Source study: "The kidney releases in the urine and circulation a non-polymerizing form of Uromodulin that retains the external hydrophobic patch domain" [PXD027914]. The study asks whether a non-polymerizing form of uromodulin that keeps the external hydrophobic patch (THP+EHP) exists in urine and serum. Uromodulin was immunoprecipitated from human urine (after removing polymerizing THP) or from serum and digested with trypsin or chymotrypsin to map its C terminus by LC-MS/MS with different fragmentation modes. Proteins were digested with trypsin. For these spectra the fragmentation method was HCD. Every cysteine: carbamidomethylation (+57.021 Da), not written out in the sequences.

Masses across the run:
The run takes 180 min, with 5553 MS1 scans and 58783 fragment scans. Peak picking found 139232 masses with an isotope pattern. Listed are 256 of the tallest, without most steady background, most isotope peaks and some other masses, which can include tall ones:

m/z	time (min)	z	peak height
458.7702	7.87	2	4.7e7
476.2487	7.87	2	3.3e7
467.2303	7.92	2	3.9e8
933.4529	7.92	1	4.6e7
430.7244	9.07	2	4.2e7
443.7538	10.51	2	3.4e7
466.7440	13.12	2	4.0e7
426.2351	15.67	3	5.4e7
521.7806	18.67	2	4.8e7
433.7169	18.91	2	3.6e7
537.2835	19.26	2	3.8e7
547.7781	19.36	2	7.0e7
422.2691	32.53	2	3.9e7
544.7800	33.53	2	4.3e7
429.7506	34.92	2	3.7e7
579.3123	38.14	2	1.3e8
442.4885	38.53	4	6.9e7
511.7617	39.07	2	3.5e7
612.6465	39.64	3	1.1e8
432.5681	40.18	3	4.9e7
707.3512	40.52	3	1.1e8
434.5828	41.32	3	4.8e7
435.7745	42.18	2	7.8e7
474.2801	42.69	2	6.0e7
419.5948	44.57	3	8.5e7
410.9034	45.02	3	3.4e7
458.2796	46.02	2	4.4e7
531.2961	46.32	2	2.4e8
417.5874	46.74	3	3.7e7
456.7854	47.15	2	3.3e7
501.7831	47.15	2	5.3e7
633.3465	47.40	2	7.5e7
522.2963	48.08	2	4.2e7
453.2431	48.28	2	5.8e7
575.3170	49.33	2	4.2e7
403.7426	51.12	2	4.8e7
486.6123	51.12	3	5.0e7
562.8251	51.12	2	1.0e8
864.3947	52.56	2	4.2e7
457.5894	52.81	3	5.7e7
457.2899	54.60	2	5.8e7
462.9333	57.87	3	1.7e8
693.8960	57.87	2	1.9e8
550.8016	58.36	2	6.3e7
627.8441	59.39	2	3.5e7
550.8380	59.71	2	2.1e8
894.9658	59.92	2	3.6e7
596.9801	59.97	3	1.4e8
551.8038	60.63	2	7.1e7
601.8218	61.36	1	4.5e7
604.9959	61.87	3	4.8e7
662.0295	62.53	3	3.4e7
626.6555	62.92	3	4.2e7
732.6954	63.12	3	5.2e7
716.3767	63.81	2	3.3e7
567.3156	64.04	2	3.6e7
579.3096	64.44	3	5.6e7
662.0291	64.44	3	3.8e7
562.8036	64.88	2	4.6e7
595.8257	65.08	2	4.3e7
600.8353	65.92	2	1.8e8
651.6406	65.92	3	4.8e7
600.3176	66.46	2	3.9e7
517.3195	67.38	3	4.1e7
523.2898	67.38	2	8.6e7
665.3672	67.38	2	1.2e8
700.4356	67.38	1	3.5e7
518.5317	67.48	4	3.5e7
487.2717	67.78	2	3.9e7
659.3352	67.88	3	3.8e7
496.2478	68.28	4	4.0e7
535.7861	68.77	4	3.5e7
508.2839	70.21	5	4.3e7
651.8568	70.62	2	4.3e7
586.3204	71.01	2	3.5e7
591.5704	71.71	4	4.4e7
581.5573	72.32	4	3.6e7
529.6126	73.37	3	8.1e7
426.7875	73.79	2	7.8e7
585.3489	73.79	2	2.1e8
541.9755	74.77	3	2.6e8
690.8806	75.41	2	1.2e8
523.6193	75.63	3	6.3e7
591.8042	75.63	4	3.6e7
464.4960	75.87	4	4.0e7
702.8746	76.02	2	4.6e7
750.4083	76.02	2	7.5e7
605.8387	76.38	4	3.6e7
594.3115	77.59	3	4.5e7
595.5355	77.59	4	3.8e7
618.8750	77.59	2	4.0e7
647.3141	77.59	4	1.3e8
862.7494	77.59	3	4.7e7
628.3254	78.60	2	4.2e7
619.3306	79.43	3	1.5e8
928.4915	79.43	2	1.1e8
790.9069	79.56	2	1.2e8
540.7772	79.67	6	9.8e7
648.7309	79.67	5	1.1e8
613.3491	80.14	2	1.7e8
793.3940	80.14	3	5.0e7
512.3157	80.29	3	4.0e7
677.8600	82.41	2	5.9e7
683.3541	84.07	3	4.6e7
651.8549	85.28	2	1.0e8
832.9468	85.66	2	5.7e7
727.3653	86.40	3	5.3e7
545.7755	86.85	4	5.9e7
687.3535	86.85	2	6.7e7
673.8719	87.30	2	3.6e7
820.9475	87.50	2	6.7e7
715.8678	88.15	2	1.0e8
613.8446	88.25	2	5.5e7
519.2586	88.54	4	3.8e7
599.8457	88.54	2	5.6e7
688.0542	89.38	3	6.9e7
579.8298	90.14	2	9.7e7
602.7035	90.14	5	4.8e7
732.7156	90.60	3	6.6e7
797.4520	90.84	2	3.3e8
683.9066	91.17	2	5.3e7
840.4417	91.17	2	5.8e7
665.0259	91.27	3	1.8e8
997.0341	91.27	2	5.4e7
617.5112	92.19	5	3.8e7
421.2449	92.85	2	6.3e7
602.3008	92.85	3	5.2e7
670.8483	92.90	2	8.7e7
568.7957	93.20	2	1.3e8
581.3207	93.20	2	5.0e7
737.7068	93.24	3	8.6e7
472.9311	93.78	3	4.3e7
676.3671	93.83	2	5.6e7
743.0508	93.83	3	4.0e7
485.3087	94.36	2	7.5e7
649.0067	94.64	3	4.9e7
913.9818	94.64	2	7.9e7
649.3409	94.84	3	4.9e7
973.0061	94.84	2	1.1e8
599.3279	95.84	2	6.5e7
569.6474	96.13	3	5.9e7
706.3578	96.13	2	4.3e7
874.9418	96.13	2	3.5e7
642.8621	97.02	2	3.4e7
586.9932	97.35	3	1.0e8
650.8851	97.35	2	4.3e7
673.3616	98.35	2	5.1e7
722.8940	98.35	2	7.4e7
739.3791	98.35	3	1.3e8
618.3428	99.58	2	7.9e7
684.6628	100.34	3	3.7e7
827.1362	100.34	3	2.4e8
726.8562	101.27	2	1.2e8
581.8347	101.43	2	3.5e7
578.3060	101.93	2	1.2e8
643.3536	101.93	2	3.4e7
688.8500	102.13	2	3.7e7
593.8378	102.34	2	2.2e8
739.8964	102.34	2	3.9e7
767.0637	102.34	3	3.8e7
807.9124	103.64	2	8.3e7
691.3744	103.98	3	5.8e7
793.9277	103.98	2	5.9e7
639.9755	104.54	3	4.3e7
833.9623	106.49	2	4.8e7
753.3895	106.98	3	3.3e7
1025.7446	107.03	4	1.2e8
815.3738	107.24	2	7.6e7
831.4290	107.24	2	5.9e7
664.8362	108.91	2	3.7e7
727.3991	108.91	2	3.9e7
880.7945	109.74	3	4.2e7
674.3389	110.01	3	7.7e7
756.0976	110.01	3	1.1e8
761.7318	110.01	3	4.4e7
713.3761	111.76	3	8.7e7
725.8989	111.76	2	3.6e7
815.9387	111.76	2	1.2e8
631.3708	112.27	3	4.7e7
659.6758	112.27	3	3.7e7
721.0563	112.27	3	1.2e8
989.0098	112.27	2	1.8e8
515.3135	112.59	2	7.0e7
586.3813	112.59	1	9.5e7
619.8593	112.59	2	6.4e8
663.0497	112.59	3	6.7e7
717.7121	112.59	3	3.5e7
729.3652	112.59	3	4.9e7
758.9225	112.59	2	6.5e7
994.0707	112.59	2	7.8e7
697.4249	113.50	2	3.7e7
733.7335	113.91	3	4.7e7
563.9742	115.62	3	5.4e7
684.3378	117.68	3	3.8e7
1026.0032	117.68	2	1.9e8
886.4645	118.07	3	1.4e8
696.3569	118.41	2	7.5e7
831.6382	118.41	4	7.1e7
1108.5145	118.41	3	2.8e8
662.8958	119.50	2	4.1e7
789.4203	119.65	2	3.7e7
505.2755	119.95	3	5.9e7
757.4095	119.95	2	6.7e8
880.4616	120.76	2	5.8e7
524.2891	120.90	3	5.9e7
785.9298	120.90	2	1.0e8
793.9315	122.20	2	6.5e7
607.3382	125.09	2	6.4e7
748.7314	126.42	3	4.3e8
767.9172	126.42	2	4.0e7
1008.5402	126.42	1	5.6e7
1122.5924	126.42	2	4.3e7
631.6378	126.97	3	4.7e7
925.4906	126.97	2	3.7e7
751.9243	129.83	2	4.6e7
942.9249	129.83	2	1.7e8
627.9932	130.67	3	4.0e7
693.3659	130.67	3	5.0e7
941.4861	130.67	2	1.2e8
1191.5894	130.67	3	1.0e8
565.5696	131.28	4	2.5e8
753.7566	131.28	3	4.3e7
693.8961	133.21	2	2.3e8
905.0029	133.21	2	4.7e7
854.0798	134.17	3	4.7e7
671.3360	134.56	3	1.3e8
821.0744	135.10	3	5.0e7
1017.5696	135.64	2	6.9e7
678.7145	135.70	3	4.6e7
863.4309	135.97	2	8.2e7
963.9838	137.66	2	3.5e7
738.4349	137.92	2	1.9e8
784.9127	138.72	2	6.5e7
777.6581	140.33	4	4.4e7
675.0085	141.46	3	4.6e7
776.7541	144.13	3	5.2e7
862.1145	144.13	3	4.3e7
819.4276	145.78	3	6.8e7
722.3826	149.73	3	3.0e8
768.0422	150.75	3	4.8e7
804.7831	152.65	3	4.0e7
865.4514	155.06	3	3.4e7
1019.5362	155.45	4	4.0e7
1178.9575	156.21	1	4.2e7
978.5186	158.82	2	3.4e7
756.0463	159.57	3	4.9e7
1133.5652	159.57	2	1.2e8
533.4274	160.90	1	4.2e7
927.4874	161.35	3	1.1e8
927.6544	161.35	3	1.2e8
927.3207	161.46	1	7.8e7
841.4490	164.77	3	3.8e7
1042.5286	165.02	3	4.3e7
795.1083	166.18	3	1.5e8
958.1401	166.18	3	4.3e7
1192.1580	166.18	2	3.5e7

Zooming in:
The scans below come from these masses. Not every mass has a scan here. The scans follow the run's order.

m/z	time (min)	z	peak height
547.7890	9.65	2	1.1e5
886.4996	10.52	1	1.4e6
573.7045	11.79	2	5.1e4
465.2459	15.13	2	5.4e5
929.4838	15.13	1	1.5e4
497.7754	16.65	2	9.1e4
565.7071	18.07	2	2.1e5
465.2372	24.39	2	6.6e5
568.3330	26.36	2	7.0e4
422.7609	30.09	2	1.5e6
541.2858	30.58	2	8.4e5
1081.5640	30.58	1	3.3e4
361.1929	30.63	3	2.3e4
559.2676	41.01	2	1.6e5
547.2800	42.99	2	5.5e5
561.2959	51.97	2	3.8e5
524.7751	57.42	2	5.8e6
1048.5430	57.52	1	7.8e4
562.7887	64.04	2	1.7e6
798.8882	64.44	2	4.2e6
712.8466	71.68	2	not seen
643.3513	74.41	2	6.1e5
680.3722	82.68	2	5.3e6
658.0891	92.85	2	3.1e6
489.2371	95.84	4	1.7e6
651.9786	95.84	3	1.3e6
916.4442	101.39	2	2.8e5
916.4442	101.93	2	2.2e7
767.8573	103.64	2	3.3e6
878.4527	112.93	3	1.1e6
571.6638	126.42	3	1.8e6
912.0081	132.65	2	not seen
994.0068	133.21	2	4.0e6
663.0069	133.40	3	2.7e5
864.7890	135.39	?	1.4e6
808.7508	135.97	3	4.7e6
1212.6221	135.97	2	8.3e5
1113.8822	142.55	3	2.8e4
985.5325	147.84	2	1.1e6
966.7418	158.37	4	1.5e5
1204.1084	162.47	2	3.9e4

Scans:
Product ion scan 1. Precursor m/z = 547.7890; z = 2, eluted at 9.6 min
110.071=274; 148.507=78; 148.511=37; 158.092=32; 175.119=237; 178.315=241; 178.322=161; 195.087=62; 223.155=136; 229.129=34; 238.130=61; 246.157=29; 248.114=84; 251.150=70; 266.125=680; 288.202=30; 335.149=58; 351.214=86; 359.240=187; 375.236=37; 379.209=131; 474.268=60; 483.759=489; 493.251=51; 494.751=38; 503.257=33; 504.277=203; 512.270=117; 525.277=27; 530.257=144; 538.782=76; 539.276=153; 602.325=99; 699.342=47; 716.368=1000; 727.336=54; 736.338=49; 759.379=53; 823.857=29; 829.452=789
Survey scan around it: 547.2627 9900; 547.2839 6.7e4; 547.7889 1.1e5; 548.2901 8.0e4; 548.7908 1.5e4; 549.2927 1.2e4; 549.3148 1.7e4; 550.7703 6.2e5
Labelled peaks: y1+ +R at 175.119, y2+ +A at 246.157, y3+ +L at 359.240, y4+ +D at 474.268, y5+ +Q at 602.325, y6+ +N at 716.368, y7+ +I at 829.452, y8++ +H at 483.759, y9++ +G at 512.270, b3+ +AGH at 266.125, b4+ +I at 379.209, b5+ +N at 493.251, b7+ +QD at 736.338, y1-NH3+ at 158.092, y2-NH3+ at 229.129, y6-NH3+ at 699.342, b3-H2O+ at 248.114, a3+ at 238.130, a4+ at 351.214, precursor-H2O++ at 538.782, precursor-NH3++ at 539.276, int. GH at 195.087, int. HI-CO at 223.155, int. HI at 251.150, Imm-H at 110.071
ID: AGHINQDLAR (0.99)

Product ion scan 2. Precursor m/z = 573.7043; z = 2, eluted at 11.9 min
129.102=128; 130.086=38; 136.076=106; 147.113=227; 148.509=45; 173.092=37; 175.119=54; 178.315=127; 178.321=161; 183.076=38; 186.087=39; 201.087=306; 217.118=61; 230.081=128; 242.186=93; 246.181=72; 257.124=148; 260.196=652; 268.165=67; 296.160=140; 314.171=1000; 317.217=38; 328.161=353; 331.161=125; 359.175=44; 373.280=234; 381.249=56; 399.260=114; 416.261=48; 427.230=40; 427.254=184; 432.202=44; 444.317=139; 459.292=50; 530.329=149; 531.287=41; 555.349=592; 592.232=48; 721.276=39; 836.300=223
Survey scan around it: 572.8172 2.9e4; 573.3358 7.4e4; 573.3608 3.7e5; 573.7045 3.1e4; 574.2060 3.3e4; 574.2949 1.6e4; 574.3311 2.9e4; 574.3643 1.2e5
Labelled peaks: y1+ +R at 175.119, y3+ +PC at 432.202, y4+ +C at 592.232, y5+ +E at 721.276, y6+ +D at 836.300, Imm-Y at 136.076
ID: YM(+15.99)DECPCR (0.90)

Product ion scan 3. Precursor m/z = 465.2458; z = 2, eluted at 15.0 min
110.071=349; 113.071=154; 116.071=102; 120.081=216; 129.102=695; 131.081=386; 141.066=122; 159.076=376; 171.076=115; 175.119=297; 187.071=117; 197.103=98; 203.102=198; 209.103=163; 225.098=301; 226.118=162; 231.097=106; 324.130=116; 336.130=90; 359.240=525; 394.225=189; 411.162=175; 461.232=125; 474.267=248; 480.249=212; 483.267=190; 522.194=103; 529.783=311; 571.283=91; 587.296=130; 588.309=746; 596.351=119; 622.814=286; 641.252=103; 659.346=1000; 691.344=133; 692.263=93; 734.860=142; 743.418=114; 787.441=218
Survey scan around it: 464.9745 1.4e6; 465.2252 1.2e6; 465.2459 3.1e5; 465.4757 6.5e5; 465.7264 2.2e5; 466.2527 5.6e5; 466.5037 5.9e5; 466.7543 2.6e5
Labelled peaks: y4+ at 483.267, y5+ +L at 596.351, y6+ +F at 743.418, b2+ +AD at 187.071, y1-H2O+ at 129.102, a2+ at 159.076, Imm-H at 110.071, Imm-F at 120.081
ID: ADFLHAQK (0.90)
Likely also present: ASTESHADVGDKANDALR, charge 4, m/z 464.97; its peaks: y1+ at 175.119, y3+ at 359.240, y4+ at 474.267, y5+ at 588.309, y6+ at 659.346, y7+ at 787.441

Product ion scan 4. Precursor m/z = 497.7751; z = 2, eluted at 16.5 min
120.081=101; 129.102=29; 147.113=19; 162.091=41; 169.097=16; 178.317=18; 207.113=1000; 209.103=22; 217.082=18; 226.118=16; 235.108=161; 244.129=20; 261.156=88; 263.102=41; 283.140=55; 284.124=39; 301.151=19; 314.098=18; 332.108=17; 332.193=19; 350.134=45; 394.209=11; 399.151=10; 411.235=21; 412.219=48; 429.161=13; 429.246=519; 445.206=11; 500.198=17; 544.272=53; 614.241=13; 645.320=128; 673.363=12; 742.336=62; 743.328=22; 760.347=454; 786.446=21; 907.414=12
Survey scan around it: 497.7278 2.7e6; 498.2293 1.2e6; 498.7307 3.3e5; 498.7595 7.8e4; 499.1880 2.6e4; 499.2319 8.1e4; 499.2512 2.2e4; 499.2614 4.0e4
Labelled peaks: none
ID: unidentified
Several fragments fit a peptide of similar m/z: SFDTDPANK, charge 2, m/z 497.73; its peaks: y1+ at 147.113, b2+ at 235.108, y2+ at 261.156, y3+ at 332.193, b3+ at 350.134, y4+ at 429.246, y5+ at 544.272, y6+ at 645.320, y7+ at 760.347, y8+ at 907.414

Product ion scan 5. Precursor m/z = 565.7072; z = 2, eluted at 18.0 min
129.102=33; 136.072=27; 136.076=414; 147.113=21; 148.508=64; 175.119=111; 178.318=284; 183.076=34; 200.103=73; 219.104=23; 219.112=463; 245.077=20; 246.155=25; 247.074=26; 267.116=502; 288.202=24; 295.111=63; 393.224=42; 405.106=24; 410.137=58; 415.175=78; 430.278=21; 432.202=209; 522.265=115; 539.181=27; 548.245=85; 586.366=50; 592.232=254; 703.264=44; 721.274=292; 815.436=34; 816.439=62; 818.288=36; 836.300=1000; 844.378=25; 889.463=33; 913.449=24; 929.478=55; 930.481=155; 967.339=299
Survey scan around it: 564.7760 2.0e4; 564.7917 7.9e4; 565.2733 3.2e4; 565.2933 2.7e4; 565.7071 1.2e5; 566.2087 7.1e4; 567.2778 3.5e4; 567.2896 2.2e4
Compared with scan 2, this peptide measures about 15.99 Da lighter. Shared peaks include scan 2's y1+, y3+, y4+, y5+ and y6+.
Labelled peaks: y1+ +R at 175.119, y3+ +PC at 432.202, y4+ +C at 592.232, y5+ +E at 721.274, y6+ +D at 836.300, y7+ +M at 967.339, b2+ +YM at 295.111, b3+ +D at 410.137, b4+ +E at 539.181, y3-NH3+ at 415.175, y5-H2O+ at 703.264, y6-H2O+ at 818.288, a2+ at 267.116, int. DE at 245.077, int. MD at 247.074, int. DEC at 405.106, Imm-Y at 136.076
ID: YMDECPCR (0.99)

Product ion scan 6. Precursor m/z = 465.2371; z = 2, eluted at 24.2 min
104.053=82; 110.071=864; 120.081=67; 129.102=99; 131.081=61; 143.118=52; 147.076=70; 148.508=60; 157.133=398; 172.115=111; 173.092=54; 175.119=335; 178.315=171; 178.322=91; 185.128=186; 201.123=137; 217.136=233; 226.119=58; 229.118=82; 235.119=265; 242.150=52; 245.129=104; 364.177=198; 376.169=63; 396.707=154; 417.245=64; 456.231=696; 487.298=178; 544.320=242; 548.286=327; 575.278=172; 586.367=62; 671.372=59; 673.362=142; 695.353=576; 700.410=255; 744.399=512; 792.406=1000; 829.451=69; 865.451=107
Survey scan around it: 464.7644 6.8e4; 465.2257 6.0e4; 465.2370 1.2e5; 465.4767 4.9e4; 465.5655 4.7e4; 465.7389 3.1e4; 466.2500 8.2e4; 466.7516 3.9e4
Labelled peaks: y1+ +R at 175.119, y3+ +IE at 417.245, y4+ +M at 548.286, y5+ +F at 695.353, y6+ +P at 792.406, y6++ at 396.707, b2+ +HP at 235.119, b3-H2O+ at 364.177, precursor-H2O++ at 456.231, int. PF at 245.129, int. PFM at 376.169, Imm-M at 104.053, Imm-H at 110.071, Imm-F at 120.081
ID: HPFMIER (0.99)

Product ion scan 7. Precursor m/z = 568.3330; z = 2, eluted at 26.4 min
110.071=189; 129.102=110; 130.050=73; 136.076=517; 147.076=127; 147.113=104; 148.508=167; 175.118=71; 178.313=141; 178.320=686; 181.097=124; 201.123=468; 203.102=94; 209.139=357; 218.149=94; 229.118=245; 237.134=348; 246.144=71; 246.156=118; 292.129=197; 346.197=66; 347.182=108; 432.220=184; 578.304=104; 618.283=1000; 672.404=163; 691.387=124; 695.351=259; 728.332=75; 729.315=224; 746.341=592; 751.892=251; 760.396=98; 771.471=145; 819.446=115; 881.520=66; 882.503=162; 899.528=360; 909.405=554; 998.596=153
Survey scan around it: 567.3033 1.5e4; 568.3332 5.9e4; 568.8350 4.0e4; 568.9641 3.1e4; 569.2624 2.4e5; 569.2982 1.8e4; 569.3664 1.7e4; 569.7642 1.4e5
Labelled peaks: y1+ +K at 147.113, y2+ +A at 218.149, y7+ at 672.404, y8+ +V at 771.471, y9+ +Q at 899.528, y10+ +V at 998.596, b2+ +HV at 237.134, b6+ at 578.304, b7+ +L at 691.387, b7++ at 346.197, b8+ +Q at 819.446, y1-H2O+ at 129.102, y2-NH3+ at 201.123, y9-NH3+ at 882.503, b3-H2O+ at 347.182, a2+ at 209.139, Imm-H at 110.071
ID: HVQVGGLQVAK (0.99)

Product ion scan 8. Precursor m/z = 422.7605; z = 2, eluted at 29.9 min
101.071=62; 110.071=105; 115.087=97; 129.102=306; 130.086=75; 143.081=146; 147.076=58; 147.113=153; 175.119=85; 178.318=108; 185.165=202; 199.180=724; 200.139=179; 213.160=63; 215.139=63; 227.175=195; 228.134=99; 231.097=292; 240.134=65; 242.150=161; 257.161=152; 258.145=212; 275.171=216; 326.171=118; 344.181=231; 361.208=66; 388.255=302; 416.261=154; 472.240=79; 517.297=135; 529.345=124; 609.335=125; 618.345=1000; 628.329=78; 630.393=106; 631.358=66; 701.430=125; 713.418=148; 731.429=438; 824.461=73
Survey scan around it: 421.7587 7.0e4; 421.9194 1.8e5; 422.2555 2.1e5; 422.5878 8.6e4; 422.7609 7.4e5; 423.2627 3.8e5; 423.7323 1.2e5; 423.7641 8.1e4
Labelled peaks: y1+ +K at 147.113, y2+ +Q at 275.171, y3+ +L at 388.255, y4+ +E at 517.297, y5+ +T at 618.345, y6+ +L at 731.429, b2+ +IL at 227.175, y1-H2O+ at 129.102, y1-NH3+ at 130.086, y2-H2O+ at 257.161, y2-NH3+ at 258.145, y6-H2O+ at 713.418, a2+ at 199.180, int. LT at 215.139, int. TE at 231.097, int. LQ at 242.150, int. LTE-H2O at 326.171, int. LTE at 344.181, int. TELQ at 472.240, Imm-Q at 101.071
ID: ILTELQK (0.90)

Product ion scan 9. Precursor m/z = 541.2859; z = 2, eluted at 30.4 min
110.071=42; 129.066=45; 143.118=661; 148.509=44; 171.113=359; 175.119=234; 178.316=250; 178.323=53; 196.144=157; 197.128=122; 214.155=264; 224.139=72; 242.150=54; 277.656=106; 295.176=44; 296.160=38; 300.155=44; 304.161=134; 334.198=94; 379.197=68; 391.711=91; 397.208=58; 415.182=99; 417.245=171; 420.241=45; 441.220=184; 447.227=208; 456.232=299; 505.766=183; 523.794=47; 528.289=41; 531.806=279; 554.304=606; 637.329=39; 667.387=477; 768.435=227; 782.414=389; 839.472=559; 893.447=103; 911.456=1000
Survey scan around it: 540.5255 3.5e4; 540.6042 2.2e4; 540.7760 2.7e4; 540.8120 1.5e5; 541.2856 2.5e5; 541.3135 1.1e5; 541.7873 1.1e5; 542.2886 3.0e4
Labelled peaks: y1+ +R at 175.119, y2+ +E at 304.161, y3+ +L at 417.245, y4+ +H at 554.304, y4++ at 277.656, y5+ +L at 667.387, y5++ at 334.198, y6+ +D at 782.414, y6++ at 391.711, y7+ +E at 911.456, y7++ at 456.232, y8++ +V at 505.766, b2+ +AV at 171.113, b3+ +E at 300.155, b4+ +D at 415.182, y7-H2O+ at 893.447, y7-H2O++ at 447.227, a2+ at 143.118, Imm-H at 110.071
ID: AVEDLHLER (0.99)

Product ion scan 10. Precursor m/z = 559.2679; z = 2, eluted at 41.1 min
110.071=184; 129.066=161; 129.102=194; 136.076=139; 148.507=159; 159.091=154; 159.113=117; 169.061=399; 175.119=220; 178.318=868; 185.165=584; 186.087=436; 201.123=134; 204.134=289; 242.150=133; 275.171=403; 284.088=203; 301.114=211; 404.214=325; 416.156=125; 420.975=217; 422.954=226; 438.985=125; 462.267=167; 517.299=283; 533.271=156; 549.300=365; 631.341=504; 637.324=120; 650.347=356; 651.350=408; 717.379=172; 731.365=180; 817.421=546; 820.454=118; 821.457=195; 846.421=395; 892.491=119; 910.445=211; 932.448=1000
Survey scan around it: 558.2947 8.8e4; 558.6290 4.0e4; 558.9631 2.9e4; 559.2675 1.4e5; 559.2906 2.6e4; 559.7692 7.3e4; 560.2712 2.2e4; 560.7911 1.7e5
Labelled peaks: y2+ +GK at 204.134, y3+ +A at 275.171, y4+ +E at 404.214, y5+ +L at 517.299, y6+ +N at 631.341, y7+ +W at 817.421, y8+ +D at 932.448, b2+ +GQ at 186.087, b3+ +D at 301.114, y1-H2O+ at 129.102, b2-NH3+ at 169.061, b3-NH3+ at 284.088, int. AG at 129.066, int. DWN at 416.156, Imm-W at 159.091
ID: GQDWNLEAGK (0.99)
Likely also present: LVSTHNEAGLTSSLSR, charge 3, m/z 557.96; its peaks: y1+ at 175.119, y4+ at 462.267, y5+ at 549.300, y6+ at 650.347, y8+ at 820.454

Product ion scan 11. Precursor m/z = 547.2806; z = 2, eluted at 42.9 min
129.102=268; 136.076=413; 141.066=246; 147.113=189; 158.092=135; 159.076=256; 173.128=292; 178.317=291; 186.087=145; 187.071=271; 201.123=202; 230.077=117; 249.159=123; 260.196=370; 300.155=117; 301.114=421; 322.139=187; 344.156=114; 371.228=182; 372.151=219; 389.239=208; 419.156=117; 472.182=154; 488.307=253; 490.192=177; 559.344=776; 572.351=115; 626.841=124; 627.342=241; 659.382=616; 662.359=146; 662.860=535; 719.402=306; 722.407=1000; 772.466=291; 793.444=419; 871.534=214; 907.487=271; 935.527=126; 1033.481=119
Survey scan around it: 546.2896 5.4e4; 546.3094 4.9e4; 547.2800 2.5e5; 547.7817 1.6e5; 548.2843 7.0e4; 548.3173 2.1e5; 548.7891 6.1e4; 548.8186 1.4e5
Labelled peaks: y1+ +K at 147.113, y2+ +L at 260.196, y3+ +E at 389.239, y4+ +V at 488.307, y5+ +A at 559.344, y6+ +Y at 722.407, y7+ +A at 793.444, y8+ +N at 907.487, b2+ +AD at 187.071, b3+ +N at 301.114, b4+ +A at 372.151, y1-H2O+ at 129.102, y3-H2O+ at 371.228, a2+ at 159.076, a4+ at 344.156, int. NA-CO at 158.092, int. NA at 186.087, int. DN at 230.077, int. AVE at 300.155, Imm-Y at 136.076
ID: ADNAYAVELK (0.99)

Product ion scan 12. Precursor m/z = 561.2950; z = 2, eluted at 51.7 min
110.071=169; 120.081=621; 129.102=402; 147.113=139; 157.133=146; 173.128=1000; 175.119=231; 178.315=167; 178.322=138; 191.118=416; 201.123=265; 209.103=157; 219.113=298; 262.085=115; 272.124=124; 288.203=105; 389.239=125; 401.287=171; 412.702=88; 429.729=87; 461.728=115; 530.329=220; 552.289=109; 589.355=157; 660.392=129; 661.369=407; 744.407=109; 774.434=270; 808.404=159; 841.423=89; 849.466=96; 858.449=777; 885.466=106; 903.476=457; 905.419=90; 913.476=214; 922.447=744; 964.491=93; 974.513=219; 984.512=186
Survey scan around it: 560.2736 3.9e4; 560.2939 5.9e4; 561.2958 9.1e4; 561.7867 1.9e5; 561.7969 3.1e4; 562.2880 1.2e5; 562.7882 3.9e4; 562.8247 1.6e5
Labelled peaks: y1+ +K at 147.113, y3+ +LE at 389.239, y5+ +SL at 589.355, y6+ +A at 660.392, y7+ +N at 774.434, y8+ +E at 903.476, y9+ +A at 974.513, b2+ +FA at 219.113, y1-H2O+ at 129.102, y8-H2O+ at 885.466, a2+ at 191.118, precursor-H2O++ at 552.289, Imm-F at 120.081
ID: FAENASLLEK (0.99)
Likely also present: TVNM(+15.99)MELIR, charge 2, m/z 561.79; its peaks: y1+ at 175.119, b2+ at 201.123, y2+ at 288.203, y3+ at 401.287, y4+ at 530.329, y5+ at 661.369, y6+ at 808.404, y7+ at 922.447

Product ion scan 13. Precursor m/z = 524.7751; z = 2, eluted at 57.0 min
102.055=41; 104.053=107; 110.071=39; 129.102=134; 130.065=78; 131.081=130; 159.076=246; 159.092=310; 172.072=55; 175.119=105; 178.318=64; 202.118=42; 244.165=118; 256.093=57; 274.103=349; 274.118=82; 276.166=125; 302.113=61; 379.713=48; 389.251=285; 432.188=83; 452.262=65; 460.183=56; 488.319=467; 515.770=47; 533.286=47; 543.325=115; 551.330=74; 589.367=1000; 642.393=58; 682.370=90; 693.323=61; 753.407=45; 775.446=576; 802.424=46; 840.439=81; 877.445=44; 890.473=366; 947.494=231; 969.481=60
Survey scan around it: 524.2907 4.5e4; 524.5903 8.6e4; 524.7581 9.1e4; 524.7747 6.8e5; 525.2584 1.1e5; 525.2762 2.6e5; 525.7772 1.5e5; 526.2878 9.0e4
Labelled peaks: y1+ +R at 175.119, y2+ +T at 276.166, y3+ +I at 389.251, y4+ +V at 488.319, y5+ +T at 589.367, y6+ +W at 775.446, y7+ +D at 890.473, y8+ +G at 947.494, b2+ +TG at 159.076, b3+ +D at 274.103, b4+ +W at 460.183, y6-NH3++ at 379.713, b3-H2O+ at 256.093, a2+ at 131.081, a4+ at 432.188, precursor-H2O++ at 515.770, int. DW-CO at 274.118, int. DW at 302.113, Imm-W at 159.092
ID: TGDWTVITR (0.99)
Likely also present: MGTAEIESAMVAHPK, charge 3, m/z 524.59; its peaks: y2+ at 244.165, y4+ at 452.262, y5+ at 551.330, y6+ at 682.370, y7+ at 753.407, y8+ at 840.439, y9+ at 969.481

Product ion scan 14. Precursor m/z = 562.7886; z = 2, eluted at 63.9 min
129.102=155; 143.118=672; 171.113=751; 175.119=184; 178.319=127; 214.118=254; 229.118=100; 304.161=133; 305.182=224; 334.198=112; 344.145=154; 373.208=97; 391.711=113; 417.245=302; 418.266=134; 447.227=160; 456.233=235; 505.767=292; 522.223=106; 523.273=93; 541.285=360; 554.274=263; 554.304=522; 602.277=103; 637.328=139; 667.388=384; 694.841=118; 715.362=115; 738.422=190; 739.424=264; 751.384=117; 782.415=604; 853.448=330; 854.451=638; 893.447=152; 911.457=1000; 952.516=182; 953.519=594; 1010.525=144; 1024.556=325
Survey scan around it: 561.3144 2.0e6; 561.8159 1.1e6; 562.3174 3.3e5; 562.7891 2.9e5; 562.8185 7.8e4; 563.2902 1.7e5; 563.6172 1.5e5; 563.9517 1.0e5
Compared with scan 9, the neutral mass is about 43.01 Da heavier. Recurring here: that scan's y4+, y5+, y5++, y6+, y6++, y7+, y7++ and y8++. Shifted by that mass: that scan's b2+ to 214.118.
Labelled peaks: y1+ +R at 175.119, y2+ +E at 304.161, y3+ +L at 417.245, y4+ +H at 554.304, y5+ +L at 667.388, y5++ at 334.198, y6+ +D at 782.415, y6++ at 391.711, y7+ +E at 911.457, y7++ at 456.233, y8+ +V at 1010.525, y8++ at 505.767, b2+ +(+43.01)-AV at 214.118, y7-H2O+ at 893.447, y7-H2O++ at 447.227, precursor-NH3++ at 554.274, int. VE at 229.118, int. VED at 344.145
ID: (+43.01)-AVEDLHLER (0.80)

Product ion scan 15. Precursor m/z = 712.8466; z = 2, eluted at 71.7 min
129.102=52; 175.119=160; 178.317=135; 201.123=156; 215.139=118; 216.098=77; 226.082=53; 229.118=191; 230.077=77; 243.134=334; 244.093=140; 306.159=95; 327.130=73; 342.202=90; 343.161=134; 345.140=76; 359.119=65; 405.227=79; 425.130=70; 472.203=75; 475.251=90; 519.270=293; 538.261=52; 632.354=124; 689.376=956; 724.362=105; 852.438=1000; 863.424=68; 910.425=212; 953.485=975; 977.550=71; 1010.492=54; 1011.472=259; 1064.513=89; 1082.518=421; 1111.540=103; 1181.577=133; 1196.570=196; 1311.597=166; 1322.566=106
Labelled peaks: y1+ +R at 175.119, y2+ +M at 306.159, y3+ +V at 405.227, y4+ +N at 519.270, y5+ +I at 632.354, y6+ +G at 689.376, y7+ +Y at 852.438, y8+ +T at 953.485, y9+ +E at 1082.518, y10+ +N at 1196.570, y11+ +D at 1311.597, b2+ +LD at 229.118, b3+ +N at 343.161, b4+ +E at 472.203, y9-H2O+ at 1064.513, a2+ at 201.123, int. NE-CO at 216.098, int. NE-H2O at 226.082, int. DN at 230.077, int. NE at 244.093, int. NET-H2O at 327.130, int. NET at 345.140, int. DNE at 359.119
ID: LDNETYGINVMR (0.99)

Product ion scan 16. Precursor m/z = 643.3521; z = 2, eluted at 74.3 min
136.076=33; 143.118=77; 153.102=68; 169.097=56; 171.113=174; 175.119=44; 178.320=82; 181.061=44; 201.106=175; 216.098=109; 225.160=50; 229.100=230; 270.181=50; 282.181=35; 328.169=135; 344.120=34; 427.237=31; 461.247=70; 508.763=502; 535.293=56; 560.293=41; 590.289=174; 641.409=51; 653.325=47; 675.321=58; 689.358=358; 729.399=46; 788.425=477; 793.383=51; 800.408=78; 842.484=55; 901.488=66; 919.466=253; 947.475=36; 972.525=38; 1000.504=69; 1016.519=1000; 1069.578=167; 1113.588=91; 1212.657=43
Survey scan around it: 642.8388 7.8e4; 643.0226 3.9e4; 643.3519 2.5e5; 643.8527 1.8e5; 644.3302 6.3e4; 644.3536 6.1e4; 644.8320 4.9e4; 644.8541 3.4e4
Labelled peaks: y1+ +R at 175.119, y4+ +QSA at 461.247, y5+ +E at 590.289, y6+ +V at 689.358, y7+ +V at 788.425, y8+ +M at 919.466, y9+ +P at 1016.519, y9++ at 508.763, b2+ +GL at 171.113, b3+ +V at 270.181, b2-H2O+ at 153.102, a2+ at 143.118, int. PM-CO at 201.106, int. QS at 216.098, int. PM at 229.100, int. VPM at 328.169, int. VPMV at 427.237
ID: GLVPMVVEQSAR (0.99)

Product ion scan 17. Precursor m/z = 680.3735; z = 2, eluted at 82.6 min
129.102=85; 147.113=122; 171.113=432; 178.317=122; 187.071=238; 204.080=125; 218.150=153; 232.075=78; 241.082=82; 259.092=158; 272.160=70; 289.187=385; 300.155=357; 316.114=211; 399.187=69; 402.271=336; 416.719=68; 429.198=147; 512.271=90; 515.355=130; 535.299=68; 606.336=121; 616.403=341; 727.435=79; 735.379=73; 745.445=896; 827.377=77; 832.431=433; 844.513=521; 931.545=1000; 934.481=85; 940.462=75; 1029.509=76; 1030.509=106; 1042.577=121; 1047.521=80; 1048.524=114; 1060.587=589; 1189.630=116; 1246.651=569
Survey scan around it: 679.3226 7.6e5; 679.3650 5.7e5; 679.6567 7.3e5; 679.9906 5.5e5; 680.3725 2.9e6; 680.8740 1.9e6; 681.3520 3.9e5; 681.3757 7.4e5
Labelled peaks: y1+ +K at 147.113, y2+ +A at 218.150, y3+ +A at 289.187, y4+ +I at 402.271, y5+ +I at 515.355, y6+ +T at 616.403, y7+ +E at 745.445, y8+ +V at 844.513, y9+ +S at 931.545, y10+ +E at 1060.587, y11+ +E at 1189.630, y12+ +G at 1246.651, b2+ +LG at 171.113, b3+ +E at 300.155, b4+ +E at 429.198, y1-H2O+ at 129.102, y7-H2O+ at 727.435, y10-H2O+ at 1042.577, b8-H2O+ at 827.377, b9-H2O+ at 940.462, a3+ at 272.160, int. GE at 187.071, int. EE-H2O at 241.082, int. EE at 259.092, int. GEE at 316.114
ID: LGEESVETIIAAK (0.99)
Likely also present: CADGVSTANLNTPEAFAAAR, charge 3, m/z 679.32; its peaks: b2+ at 232.075, y5+ at 535.299, y6+ at 606.336, y7+ at 735.379, y8+ at 832.431, y10+ at 1047.521

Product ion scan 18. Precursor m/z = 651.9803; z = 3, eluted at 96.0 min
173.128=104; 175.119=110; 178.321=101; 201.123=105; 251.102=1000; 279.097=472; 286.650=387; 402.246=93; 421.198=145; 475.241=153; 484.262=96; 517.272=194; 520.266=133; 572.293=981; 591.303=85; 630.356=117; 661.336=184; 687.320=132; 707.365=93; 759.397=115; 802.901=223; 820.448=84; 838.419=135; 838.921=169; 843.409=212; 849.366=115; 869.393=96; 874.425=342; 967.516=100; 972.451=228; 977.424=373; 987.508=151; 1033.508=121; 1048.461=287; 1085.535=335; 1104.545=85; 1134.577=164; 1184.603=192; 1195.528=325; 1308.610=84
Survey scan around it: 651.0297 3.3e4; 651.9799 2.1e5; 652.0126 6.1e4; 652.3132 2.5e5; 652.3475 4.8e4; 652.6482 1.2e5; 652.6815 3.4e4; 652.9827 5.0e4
Labelled peaks: y1+ +R at 175.119, y3+ +HY at 475.241, y4+ +P at 572.293, y4++ at 286.650, y5+ +D at 687.320, y7+ +GV at 843.409, y8+ +E at 972.451, y9+ +I at 1085.535, y10+ +V at 1184.603, y11++ +H at 661.336, y13++ +PW at 802.901, y14++ +A at 838.419, b2+ +DY at 279.097, b7+ at 869.393, a2+ at 251.102, int. PWH at 421.198, int. PWHV at 520.266, y14++ 13C at 838.921
ID: DYAPWHVIEGVDPHYR (0.99)

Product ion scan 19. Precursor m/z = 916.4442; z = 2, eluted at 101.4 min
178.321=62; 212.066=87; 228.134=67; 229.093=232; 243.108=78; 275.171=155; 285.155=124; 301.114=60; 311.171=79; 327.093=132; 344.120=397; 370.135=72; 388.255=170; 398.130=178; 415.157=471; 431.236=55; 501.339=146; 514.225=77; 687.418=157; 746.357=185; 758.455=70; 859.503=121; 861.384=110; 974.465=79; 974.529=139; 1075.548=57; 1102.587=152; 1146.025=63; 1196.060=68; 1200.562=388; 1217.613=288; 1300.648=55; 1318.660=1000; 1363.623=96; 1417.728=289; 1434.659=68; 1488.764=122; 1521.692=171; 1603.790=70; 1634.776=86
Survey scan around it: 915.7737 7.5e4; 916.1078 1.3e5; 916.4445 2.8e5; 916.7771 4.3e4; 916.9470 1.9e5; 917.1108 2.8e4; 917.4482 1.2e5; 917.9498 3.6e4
Labelled peaks: y3+ +GAK at 275.171, y4+ +L at 388.255, y5+ +L at 501.339, y6+ +W at 687.418, y7+ +A at 758.455, y8+ +T at 859.503, y9+ +D at 974.529, y10+ +Q at 1102.587, y11+ +D at 1217.613, y12+ +T at 1318.660, y13+ +V at 1417.728, y14+ +A at 1488.764, y15+ +D at 1603.790, b2+ +NN at 229.093, b3+ +D at 344.120, b4+ +A at 415.157, b5+ +V at 514.225, y12-H2O+ at 1300.648, b2-NH3+ at 212.066, b3-NH3+ at 327.093, b4-NH3+ at 398.130, int. NDA at 301.114
ID: NNDAVTDQDTAWLLGAK (0.50) or NNDAVTDQDTAWLIGAK (0.50)
Likely also present: INGAVGNYNAHLSAYPEIDWEANAR, charge 3, m/z 915.77; its peaks: b2+ at 228.134, b3+ at 285.155, y4+ at 431.236, y6+ at 746.357, y7+ at 861.384, b10+ at 974.465, y10+ at 1200.562, y11+ at 1363.623, y12+ at 1434.659, y13+ at 1521.692, y14+ at 1634.776

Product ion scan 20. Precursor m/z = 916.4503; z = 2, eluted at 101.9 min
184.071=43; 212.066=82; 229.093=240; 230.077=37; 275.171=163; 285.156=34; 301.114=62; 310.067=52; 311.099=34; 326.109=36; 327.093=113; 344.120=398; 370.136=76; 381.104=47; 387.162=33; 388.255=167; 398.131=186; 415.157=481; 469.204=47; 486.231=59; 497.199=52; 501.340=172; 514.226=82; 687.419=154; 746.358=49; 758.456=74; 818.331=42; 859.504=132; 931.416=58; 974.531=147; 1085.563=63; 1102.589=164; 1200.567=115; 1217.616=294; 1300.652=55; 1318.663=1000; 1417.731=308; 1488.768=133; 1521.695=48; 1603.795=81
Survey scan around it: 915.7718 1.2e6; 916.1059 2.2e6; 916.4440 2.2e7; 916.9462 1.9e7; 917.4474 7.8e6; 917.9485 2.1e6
Labelled peaks: y3+ +GAK at 275.171, y4+ +L at 388.255, y5+ +L at 501.340, y6+ +W at 687.419, y7+ +A at 758.456, y8+ +T at 859.504, y9+ +D at 974.531, y10+ +Q at 1102.589, y11+ +D at 1217.616, y12+ +T at 1318.663, y13+ +V at 1417.731, y14+ +A at 1488.768, y15+ +D at 1603.795, b2+ +NN at 229.093, b3+ +D at 344.120, b4+ +A at 415.157, b5+ +V at 514.226, y10-NH3+ at 1085.563, y12-H2O+ at 1300.652, b2-NH3+ at 212.066, b3-H2O+ at 326.109, b3-NH3+ at 327.093, b4-NH3+ at 398.131, b5-NH3+ at 497.199, a4+ at 387.162, a5+ at 486.231, int. ND at 230.077, int. NDA at 301.114
ID: NNDAVTDQDTAWLLGAK (0.45) or NNDAVTDQDTAWLIGAK (0.45)
Likely also present: INGAVGNYNAHLSAYPEIDWEANAR, charge 3, m/z 915.77; its peaks: b3+ at 285.156, y6+ at 746.358, y10+ at 1200.567, y13+ at 1521.695

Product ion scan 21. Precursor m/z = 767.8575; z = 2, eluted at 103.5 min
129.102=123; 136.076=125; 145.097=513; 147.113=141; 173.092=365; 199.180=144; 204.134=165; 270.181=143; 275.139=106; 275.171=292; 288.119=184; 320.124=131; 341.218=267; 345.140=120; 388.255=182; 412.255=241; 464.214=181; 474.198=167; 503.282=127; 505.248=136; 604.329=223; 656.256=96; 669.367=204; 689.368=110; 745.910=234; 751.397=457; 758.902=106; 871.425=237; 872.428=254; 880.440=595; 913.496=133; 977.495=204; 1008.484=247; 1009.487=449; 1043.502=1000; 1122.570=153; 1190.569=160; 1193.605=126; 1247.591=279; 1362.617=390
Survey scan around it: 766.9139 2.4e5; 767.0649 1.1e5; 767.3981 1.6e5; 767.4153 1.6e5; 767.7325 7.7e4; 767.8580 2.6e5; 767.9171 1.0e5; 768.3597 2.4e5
Labelled peaks: y1+ +K at 147.113, y2+ +G at 204.134, y3+ +A at 275.171, y4+ +I at 388.255, y5+ +D at 503.282, y6+ +T at 604.329, y7+ +F at 751.397, y8+ +E at 880.440, y9+ +Y at 1043.502, y10+ +F at 1190.569, y11+ +G at 1247.591, y12+ +D at 1362.617, b2+ +TA at 173.092, b3+ +D at 288.119, b4+ +G at 345.140, y1-H2O+ at 129.102, b5-H2O+ at 474.198, a2+ at 145.097, int. DGF at 320.124, Imm-Y at 136.076
ID: TADGFYEFTDIAGK (0.99)

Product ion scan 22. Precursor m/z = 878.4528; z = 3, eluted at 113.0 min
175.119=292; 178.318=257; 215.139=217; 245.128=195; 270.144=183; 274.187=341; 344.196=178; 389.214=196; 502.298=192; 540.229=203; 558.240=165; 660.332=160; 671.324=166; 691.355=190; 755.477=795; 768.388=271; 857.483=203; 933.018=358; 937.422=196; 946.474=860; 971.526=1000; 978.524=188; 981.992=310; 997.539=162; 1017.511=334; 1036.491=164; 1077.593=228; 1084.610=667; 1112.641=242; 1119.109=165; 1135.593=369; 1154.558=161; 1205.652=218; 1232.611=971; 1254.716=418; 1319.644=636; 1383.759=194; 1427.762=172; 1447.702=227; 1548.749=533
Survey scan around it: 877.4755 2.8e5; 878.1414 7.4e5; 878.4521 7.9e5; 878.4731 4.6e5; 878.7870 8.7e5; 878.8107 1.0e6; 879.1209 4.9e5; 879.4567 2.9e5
Labelled peaks: y1+ +R at 175.119, y5+ at 691.355, y7+ +MD at 937.422, y8+ +V at 1036.491, y10+ +PV at 1232.611, y11+ +S at 1319.644, y11++ at 660.332, y12+ +Q at 1447.702, y13+ +T at 1548.749, y16++ +PFV at 946.474, y17++ +A at 981.992, y18++ +A at 1017.511, b3-H2O+ at 270.144, int. PFV at 344.196
ID: VSTAQIAAPFVTQSPVVMDCKLDR (0.90)

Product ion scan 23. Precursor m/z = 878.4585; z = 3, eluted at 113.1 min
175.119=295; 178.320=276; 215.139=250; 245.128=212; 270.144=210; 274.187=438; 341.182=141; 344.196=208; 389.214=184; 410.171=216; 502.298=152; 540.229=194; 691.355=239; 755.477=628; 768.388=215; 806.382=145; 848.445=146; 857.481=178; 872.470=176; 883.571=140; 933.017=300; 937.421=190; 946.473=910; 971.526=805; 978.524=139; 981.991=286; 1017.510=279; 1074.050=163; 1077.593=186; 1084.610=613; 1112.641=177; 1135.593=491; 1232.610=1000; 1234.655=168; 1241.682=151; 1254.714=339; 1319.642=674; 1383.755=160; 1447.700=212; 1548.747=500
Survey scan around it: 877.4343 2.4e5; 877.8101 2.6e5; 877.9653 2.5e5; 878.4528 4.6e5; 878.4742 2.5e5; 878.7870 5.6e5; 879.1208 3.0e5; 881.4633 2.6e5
The same precursor as scan 22 and at about the same time. The peaks in common include scan 22's y7+, y10+, y11+, y12+, y13+, y16++, y17++ and y18++.
Labelled peaks: y1+ +R at 175.119, y5+ at 691.355, y6+ +D at 806.382, y7+ +M at 937.421, y10+ +PVV at 1232.610, y11+ +S at 1319.642, y12+ +Q at 1447.700, y13+ +T at 1548.747, y16++ +PFV at 946.473, y17++ +A at 981.991, y18++ +A at 1017.510, y19++ +I at 1074.050, b3-H2O+ at 270.144, b4-H2O+ at 341.182, int. PF at 245.128, int. PFV at 344.196
ID: VSTAQIAAPFVTQSPVVMDCKLDR (0.90)

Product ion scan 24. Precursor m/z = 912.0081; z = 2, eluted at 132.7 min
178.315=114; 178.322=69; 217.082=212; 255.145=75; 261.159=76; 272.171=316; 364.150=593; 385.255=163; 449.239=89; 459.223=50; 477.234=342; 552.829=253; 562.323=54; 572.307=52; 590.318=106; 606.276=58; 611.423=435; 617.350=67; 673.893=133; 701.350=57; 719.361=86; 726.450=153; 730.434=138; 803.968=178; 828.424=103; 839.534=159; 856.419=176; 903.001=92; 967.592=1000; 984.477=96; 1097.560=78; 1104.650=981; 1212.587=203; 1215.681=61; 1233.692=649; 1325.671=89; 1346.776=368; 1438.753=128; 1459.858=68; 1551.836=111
Labelled peaks: y2+ +PR at 272.171, y3+ +I at 385.255, y5+ +LI at 611.423, y6+ +D at 726.450, y7+ +I at 839.534, y9+ +GA at 967.592, y10+ +H at 1104.650, y10++ at 552.829, y11+ +E at 1233.692, y11++ at 617.350, y12+ +L at 1346.776, y12++ at 673.893, y13+ +L at 1459.858, y13++ at 730.434, y14++ +F at 803.968, b2+ +SE at 217.082, b3+ +F at 364.150, b4+ +L at 477.234, b5+ +L at 590.318, b6+ +E at 719.361, b7+ +H at 856.419, b9+ +GA at 984.477, b10+ +I at 1097.560, b11+ +D at 1212.587, b12+ +L at 1325.671, b13+ +I at 1438.753, b14+ +I at 1551.836, y2-NH3+ at 255.145, y11-H2O+ at 1215.681, b4-H2O+ at 459.223, b5-H2O+ at 572.307, b6-H2O+ at 701.350, a4+ at 449.239, a5+ at 562.323, a7+ at 828.424, precursor-H2O++ at 903.001, int. FL at 261.159
ID: SEFLLEHGAIDLIIPR (0.99)

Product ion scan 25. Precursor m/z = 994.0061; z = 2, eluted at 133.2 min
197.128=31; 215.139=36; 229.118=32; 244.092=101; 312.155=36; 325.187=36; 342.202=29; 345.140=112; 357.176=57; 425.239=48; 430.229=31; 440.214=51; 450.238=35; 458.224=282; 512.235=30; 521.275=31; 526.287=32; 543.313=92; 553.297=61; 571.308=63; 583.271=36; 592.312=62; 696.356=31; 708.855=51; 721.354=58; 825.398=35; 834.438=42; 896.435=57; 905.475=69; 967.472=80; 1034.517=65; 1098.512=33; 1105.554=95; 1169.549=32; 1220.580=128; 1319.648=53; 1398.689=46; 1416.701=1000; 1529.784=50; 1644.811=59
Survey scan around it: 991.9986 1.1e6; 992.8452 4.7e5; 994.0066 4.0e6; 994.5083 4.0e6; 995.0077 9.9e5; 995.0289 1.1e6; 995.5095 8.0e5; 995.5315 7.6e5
Labelled peaks: y4+ at 450.238, y5+ +A at 521.275, y6+ +A at 592.312, y7+ +E at 721.354, y8+ +L at 834.438, y9+ +A at 905.475, y10+ +E at 1034.517, y11+ +A at 1105.554, y12+ +D at 1220.580, y13+ +V at 1319.648, y14+ +P at 1416.701, y14++ at 708.855, y15+ +L at 1529.784, y16+ +D at 1644.811, b2+ +LT at 215.139, b4+ +QD at 458.224, b5+ +L at 571.308, y14-H2O+ at 1398.689, b2-H2O+ at 197.128, b3-H2O+ at 325.187, b4-H2O+ at 440.214, b5-H2O+ at 553.297, a4+ at 430.229, a5+ at 543.313, int. DL at 229.118, int. QD at 244.092, int. PVD at 312.155, int. TQD at 345.140, int. QDL at 357.176, int. DLPV at 425.239, int. PVDAE at 512.235, int. PVDAEA at 583.271
ID: LTQDLPVDAEALEAAMATK (0.99)

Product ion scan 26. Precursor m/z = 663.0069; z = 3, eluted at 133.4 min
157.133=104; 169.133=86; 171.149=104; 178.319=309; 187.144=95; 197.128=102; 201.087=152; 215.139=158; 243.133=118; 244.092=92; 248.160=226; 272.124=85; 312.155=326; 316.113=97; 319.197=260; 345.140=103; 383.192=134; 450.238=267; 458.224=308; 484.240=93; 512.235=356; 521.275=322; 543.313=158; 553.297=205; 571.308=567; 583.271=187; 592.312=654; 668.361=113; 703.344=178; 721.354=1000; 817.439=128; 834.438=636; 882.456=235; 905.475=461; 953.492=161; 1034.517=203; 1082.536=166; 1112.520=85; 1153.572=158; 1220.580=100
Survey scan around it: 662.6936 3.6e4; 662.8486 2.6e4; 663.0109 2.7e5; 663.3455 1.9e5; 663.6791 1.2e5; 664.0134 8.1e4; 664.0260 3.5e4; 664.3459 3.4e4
Same neutral mass as scan 25, at another charge and at about the same time. Shared peaks include that scan's y4+, y5+, y6+, y7+, y8+, y9+, y10+ and y12+.
Labelled peaks: y2+ +TK at 248.160, y3+ +A at 319.197, y4+ +M at 450.238, y5+ +A at 521.275, y6+ +A at 592.312, y7+ +E at 721.354, y8+ +L at 834.438, y9+ +A at 905.475, y10+ +E at 1034.517, y12+ +DA at 1220.580, b2+ +LT at 215.139, b4+ +QD at 458.224, b5+ +L at 571.308, b6+ +P at 668.361, b8+ +VD at 882.456, b9+ +A at 953.492, b10+ +E at 1082.536, b11+ +A at 1153.572, y7-H2O+ at 703.344, b2-H2O+ at 197.128, b5-H2O+ at 553.297, a2+ at 187.144, a5+ at 543.313, int. AE at 201.087, int. LE at 243.133, int. QD at 244.092, int. AEA at 272.124, int. PVD at 312.155, int. DAE at 316.113, int. TQD at 345.140, int. PVDA at 383.192, int. PVDAE at 512.235, int. PVDAEA at 583.271
ID: LTQDLPVDAEALEAAMATK (0.99)

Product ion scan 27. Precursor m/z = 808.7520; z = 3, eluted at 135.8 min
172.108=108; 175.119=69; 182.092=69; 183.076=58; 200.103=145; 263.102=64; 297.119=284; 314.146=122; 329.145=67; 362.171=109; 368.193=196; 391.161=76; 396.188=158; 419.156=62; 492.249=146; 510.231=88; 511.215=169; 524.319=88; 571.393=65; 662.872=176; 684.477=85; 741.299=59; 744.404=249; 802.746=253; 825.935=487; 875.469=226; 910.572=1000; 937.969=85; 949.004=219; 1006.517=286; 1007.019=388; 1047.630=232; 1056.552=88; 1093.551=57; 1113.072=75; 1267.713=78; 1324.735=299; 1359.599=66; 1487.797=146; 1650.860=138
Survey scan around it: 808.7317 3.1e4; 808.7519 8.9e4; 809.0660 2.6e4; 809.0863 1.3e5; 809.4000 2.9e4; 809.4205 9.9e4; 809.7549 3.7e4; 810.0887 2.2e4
Labelled peaks: y1+ +R at 175.119, y5+ at 571.393, y6+ +L at 684.477, y8+ +PE at 910.572, y9+ +H at 1047.630, y9++ at 524.319, y11+ +GY at 1267.713, y12+ +G at 1324.735, y12++ at 662.872, y13+ +Y at 1487.797, y13++ at 744.404, y14+ +Y at 1650.860, y14++ at 825.935, y15++ +V at 875.469, y16++ +F at 949.004, y17++ +D at 1006.517, y19++ +NV at 1113.072, b2+ +QA at 200.103, b3+ +N at 314.146, b2-H2O+ at 182.092, b2-NH3+ at 183.076, b3-NH3+ at 297.119, b4-NH3+ at 396.188, b5-H2O+ at 510.231, b5-NH3+ at 511.215, b12-H2O+ at 1359.599, a2+ at 172.108, precursor-H2O+++ at 802.746, int. DF at 263.102, int. NVD at 329.145, int. VDF at 362.171, y17++ 13C at 1007.019
ID: QANVDFVYYGGYHPELGLILR (0.75) or QANVDFVYYGGYHPELGLLLR (0.25)

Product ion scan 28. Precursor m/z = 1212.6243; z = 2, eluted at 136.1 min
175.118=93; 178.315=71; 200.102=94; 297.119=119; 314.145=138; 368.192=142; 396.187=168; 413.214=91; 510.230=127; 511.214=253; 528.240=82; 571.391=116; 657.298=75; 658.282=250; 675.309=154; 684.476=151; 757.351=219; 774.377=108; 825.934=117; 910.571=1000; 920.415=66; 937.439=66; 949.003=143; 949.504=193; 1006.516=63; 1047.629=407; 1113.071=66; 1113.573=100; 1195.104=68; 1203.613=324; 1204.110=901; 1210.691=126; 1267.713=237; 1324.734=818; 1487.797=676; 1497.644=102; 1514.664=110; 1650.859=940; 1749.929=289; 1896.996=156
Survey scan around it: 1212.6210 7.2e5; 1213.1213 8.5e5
Labelled peaks: y1+ +R at 175.118, y5+ at 571.391, y6+ +L at 684.476, y8+ +PE at 910.571, y9+ +H at 1047.629, y10+ +Y at 1210.691, y11+ +G at 1267.713, y12+ +G at 1324.734, y13+ +Y at 1487.797, y14+ +Y at 1650.859, y14++ at 825.934, y15+ +V at 1749.929, y16+ +F at 1896.996, y16++ at 949.003, y17++ +D at 1006.516, y19++ +NV at 1113.071, b2+ +QA at 200.102, b3+ +N at 314.145, b4+ +V at 413.214, b5+ +D at 528.240, b6+ +F at 675.309, b7+ +V at 774.377, b8+ +Y at 937.439, b13+ at 1514.664, b3-NH3+ at 297.119, b4-NH3+ at 396.187, b5-H2O+ at 510.230, b5-NH3+ at 511.214, b6-H2O+ at 657.298, b6-NH3+ at 658.282, b7-NH3+ at 757.351, b8-NH3+ at 920.415, b13-NH3+ at 1497.644, precursor-H2O++ at 1203.613, precursor-NH3++ at 1204.110, y16++ 13C at 949.504, y19++ 13C at 1113.573
ID: QANVDFVYYGGYHPELGLILR (0.75) or QANVDFVYYGGYHPELGLLLR (0.25)

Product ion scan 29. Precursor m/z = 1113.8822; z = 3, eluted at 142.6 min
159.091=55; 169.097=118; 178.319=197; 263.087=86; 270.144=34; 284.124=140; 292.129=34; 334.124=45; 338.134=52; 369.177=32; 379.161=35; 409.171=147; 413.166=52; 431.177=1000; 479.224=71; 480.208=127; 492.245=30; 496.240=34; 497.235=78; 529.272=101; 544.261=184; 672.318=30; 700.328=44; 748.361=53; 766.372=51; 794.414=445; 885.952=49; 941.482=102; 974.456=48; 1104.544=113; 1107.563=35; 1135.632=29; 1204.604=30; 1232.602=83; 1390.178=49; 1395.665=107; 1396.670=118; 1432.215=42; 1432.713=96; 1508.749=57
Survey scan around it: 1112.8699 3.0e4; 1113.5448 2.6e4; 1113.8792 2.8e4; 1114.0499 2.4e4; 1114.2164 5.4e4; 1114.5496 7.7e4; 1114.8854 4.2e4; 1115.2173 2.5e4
Labelled peaks: y2+ +DE at 263.087, y3+ +A at 334.124, y4+ +P at 431.177, y5+ +L at 544.261, y6+ +Q at 672.318, b5+ at 497.235, b8+ +PAT at 766.372, y4-H2O+ at 413.166, b3-NH3+ at 338.134, b4-NH3+ at 409.171, b5-H2O+ at 479.224, b5-NH3+ at 480.208, b8-H2O+ at 748.361, b10-H2O+ at 974.456, b17-NH3++ at 885.952, b21-H2O++ at 1107.563, b25-NH3++ at 1390.178, int. AP at 169.097, int. PAT at 270.144, int. PAD at 284.124, int. YQ at 292.129, int. PEAA at 369.177, int. SYQ at 379.161, int. SYQL at 492.245, int. PATPE at 496.240, Imm-W at 159.091
ID: QPEAAPATPEPIKTEQVLTETWSYQLPADE (0.60)

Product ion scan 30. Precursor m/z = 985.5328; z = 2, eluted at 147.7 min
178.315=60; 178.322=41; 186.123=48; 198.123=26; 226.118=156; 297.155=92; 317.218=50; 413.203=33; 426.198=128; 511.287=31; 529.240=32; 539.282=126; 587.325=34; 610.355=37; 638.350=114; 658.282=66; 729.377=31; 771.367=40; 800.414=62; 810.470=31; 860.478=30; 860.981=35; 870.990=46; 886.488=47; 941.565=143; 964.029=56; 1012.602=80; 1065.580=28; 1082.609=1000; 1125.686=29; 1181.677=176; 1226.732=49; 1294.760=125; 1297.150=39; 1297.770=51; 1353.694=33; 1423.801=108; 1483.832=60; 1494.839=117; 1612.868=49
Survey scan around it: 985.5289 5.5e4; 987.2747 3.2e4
Labelled peaks: y5+ at 587.325, y7+ +WI at 886.488, y9+ +PV at 1082.609, y10+ +V at 1181.677, y11+ +L at 1294.760, y12+ +E at 1423.801, y13+ +A at 1494.839, y15++ +PQ at 860.478, y9-NH3+ at 1065.580, b5-H2O+ at 529.240, b6-H2O+ at 658.282, b7-H2O+ at 771.367, int. PQ-CO at 198.123, int. PQ at 226.118, int. PQA at 297.155, int. PQAE at 426.198, int. PQAEL at 539.282, int. PQAELV at 638.350, y15++ 13C at 860.981
ID: SYPQAELVPVWIANLNR (0.99)

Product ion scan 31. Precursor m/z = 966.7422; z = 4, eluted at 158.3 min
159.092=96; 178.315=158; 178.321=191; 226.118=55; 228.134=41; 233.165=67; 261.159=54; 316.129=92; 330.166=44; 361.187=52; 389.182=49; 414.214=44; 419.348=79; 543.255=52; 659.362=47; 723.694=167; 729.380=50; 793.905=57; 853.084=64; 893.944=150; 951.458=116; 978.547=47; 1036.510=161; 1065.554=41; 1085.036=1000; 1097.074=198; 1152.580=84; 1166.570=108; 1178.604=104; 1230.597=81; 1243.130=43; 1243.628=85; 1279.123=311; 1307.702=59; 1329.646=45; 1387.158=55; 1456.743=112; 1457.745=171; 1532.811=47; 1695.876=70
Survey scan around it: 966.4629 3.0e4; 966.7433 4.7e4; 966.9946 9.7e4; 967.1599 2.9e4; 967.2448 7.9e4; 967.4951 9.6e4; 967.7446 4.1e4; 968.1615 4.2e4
Labelled peaks: y5+ at 659.362, y12+ at 1457.745, y12++ at 729.380, y13++ +E at 793.905, y15++ +AE at 893.944, y16++ +D at 951.458, y18++ +GI at 1036.510, y19++ +P at 1085.036, y19+++ at 723.694, y20++ +Y at 1166.570, y22++ +GA at 1230.597, y23++ +P at 1279.123, y23+++ at 853.084, y24++ +T at 1329.646, y25++ +D at 1387.158, b8+ at 978.547, b11+ +IDT at 1307.702, b14+ +PGA at 1532.811, b15+ +Y at 1695.876, int. PGA at 226.118, int. NL at 228.134, int. FI-CO at 233.165, int. FI at 261.159, int. IDT at 330.166, int. PGAY at 389.182, int. WNL at 414.214, int. PGAYPG at 543.255, Imm-W at 159.092
ID: FKMPILTFIDTPGAYPGIDAEERNQSEAIAWNLR (0.90)

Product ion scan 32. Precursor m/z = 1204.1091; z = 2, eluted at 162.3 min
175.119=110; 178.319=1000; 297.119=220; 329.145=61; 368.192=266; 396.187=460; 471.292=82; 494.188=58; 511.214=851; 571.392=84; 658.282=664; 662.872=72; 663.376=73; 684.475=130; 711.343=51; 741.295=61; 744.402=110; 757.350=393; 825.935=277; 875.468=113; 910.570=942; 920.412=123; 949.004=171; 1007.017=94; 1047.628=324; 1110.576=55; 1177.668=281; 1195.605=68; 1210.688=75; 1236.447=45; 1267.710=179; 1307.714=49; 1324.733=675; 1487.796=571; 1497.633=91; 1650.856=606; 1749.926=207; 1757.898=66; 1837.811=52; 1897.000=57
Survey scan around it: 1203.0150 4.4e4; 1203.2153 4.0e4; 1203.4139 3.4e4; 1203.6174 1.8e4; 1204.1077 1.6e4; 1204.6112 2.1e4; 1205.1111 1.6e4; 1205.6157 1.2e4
Labelled peaks: y1+ +R at 175.119, y5+ at 571.392, y6+ +L at 684.475, y8+ +PE at 910.570, y9+ +H at 1047.628, y10+ +Y at 1210.688, y11+ +G at 1267.710, y12+ +G at 1324.733, y12++ at 662.872, y13+ +Y at 1487.796, y13++ at 744.402, y14+ +Y at 1650.856, y14++ at 825.935, y15+ +V at 1749.926, y15++ at 875.468, y16+ +F at 1897.000, y16++ at 949.004, b3+ +(-17.03)-QAN at 297.119, b4+ +V at 396.187, b5+ +D at 511.214, b6+ +F at 658.282, b7+ +V at 757.350, b8+ +Y at 920.412, b13+ at 1497.633, y12-NH3+ at 1307.714, b5-NH3+ at 494.188, a4+ at 368.192, int. NVD at 329.145, y12++ 13C at 663.376
ID: (-17.03)-QANVDFVYYGGYHPELGLILR (0.75) or (-17.03)-QANVDFVYYGGYHPELGLLLR (0.25)

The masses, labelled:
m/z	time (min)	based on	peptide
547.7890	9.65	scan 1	AGHINQDLAR
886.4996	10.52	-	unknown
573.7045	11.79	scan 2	YM(+15.99)DECPCR
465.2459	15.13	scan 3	ADFLHAQK
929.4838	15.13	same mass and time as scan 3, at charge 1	ADFLHAQK
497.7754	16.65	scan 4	unknown
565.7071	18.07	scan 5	YMDECPCR
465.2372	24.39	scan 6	HPFMIER
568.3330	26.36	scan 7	HVQVGGLQVAK
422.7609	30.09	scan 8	ILTELQK
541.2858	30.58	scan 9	AVEDLHLER
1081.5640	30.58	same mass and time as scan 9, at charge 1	AVEDLHLER
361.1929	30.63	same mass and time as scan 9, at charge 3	AVEDLHLER
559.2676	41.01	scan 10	GQDWNLEAGK
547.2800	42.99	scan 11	ADNAYAVELK
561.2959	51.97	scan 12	FAENASLLEK
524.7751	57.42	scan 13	TGDWTVITR
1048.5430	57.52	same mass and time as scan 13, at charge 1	TGDWTVITR
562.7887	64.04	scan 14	(+43.01)-AVEDLHLER (uncertain)
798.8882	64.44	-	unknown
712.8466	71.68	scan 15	LDNETYGINVMR
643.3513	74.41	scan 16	GLVPMVVEQSAR
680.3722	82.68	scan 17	LGEESVETIIAAK
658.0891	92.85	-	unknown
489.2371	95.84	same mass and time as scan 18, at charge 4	DYAPWHVIEGVDPHYR
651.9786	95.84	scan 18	DYAPWHVIEGVDPHYR
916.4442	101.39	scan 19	NNDAVTDQDTAWLLGAK (I or L uncertain)
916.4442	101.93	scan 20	NNDAVTDQDTAWLLGAK (I or L uncertain)
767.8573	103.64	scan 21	TADGFYEFTDIAGK
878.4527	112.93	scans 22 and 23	VSTAQIAAPFVTQSPVVMDCKLDR
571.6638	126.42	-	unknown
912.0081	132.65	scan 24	SEFLLEHGAIDLIIPR
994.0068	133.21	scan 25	LTQDLPVDAEALEAAMATK
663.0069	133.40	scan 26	LTQDLPVDAEALEAAMATK
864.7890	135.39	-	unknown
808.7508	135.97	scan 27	QANVDFVYYGGYHPELGLILR (I or L uncertain)
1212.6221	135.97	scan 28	QANVDFVYYGGYHPELGLILR (I or L uncertain)
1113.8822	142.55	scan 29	QPEAAPATPEPIKTEQVLTETWSYQLPADE (uncertain)
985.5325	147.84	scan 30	SYPQAELVPVWIANLNR
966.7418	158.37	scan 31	FKMPILTFIDTPGAYPGIDAEERNQSEAIAWNLR
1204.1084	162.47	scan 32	(-17.03)-QANVDFVYYGGYHPELGLILR (I or L uncertain)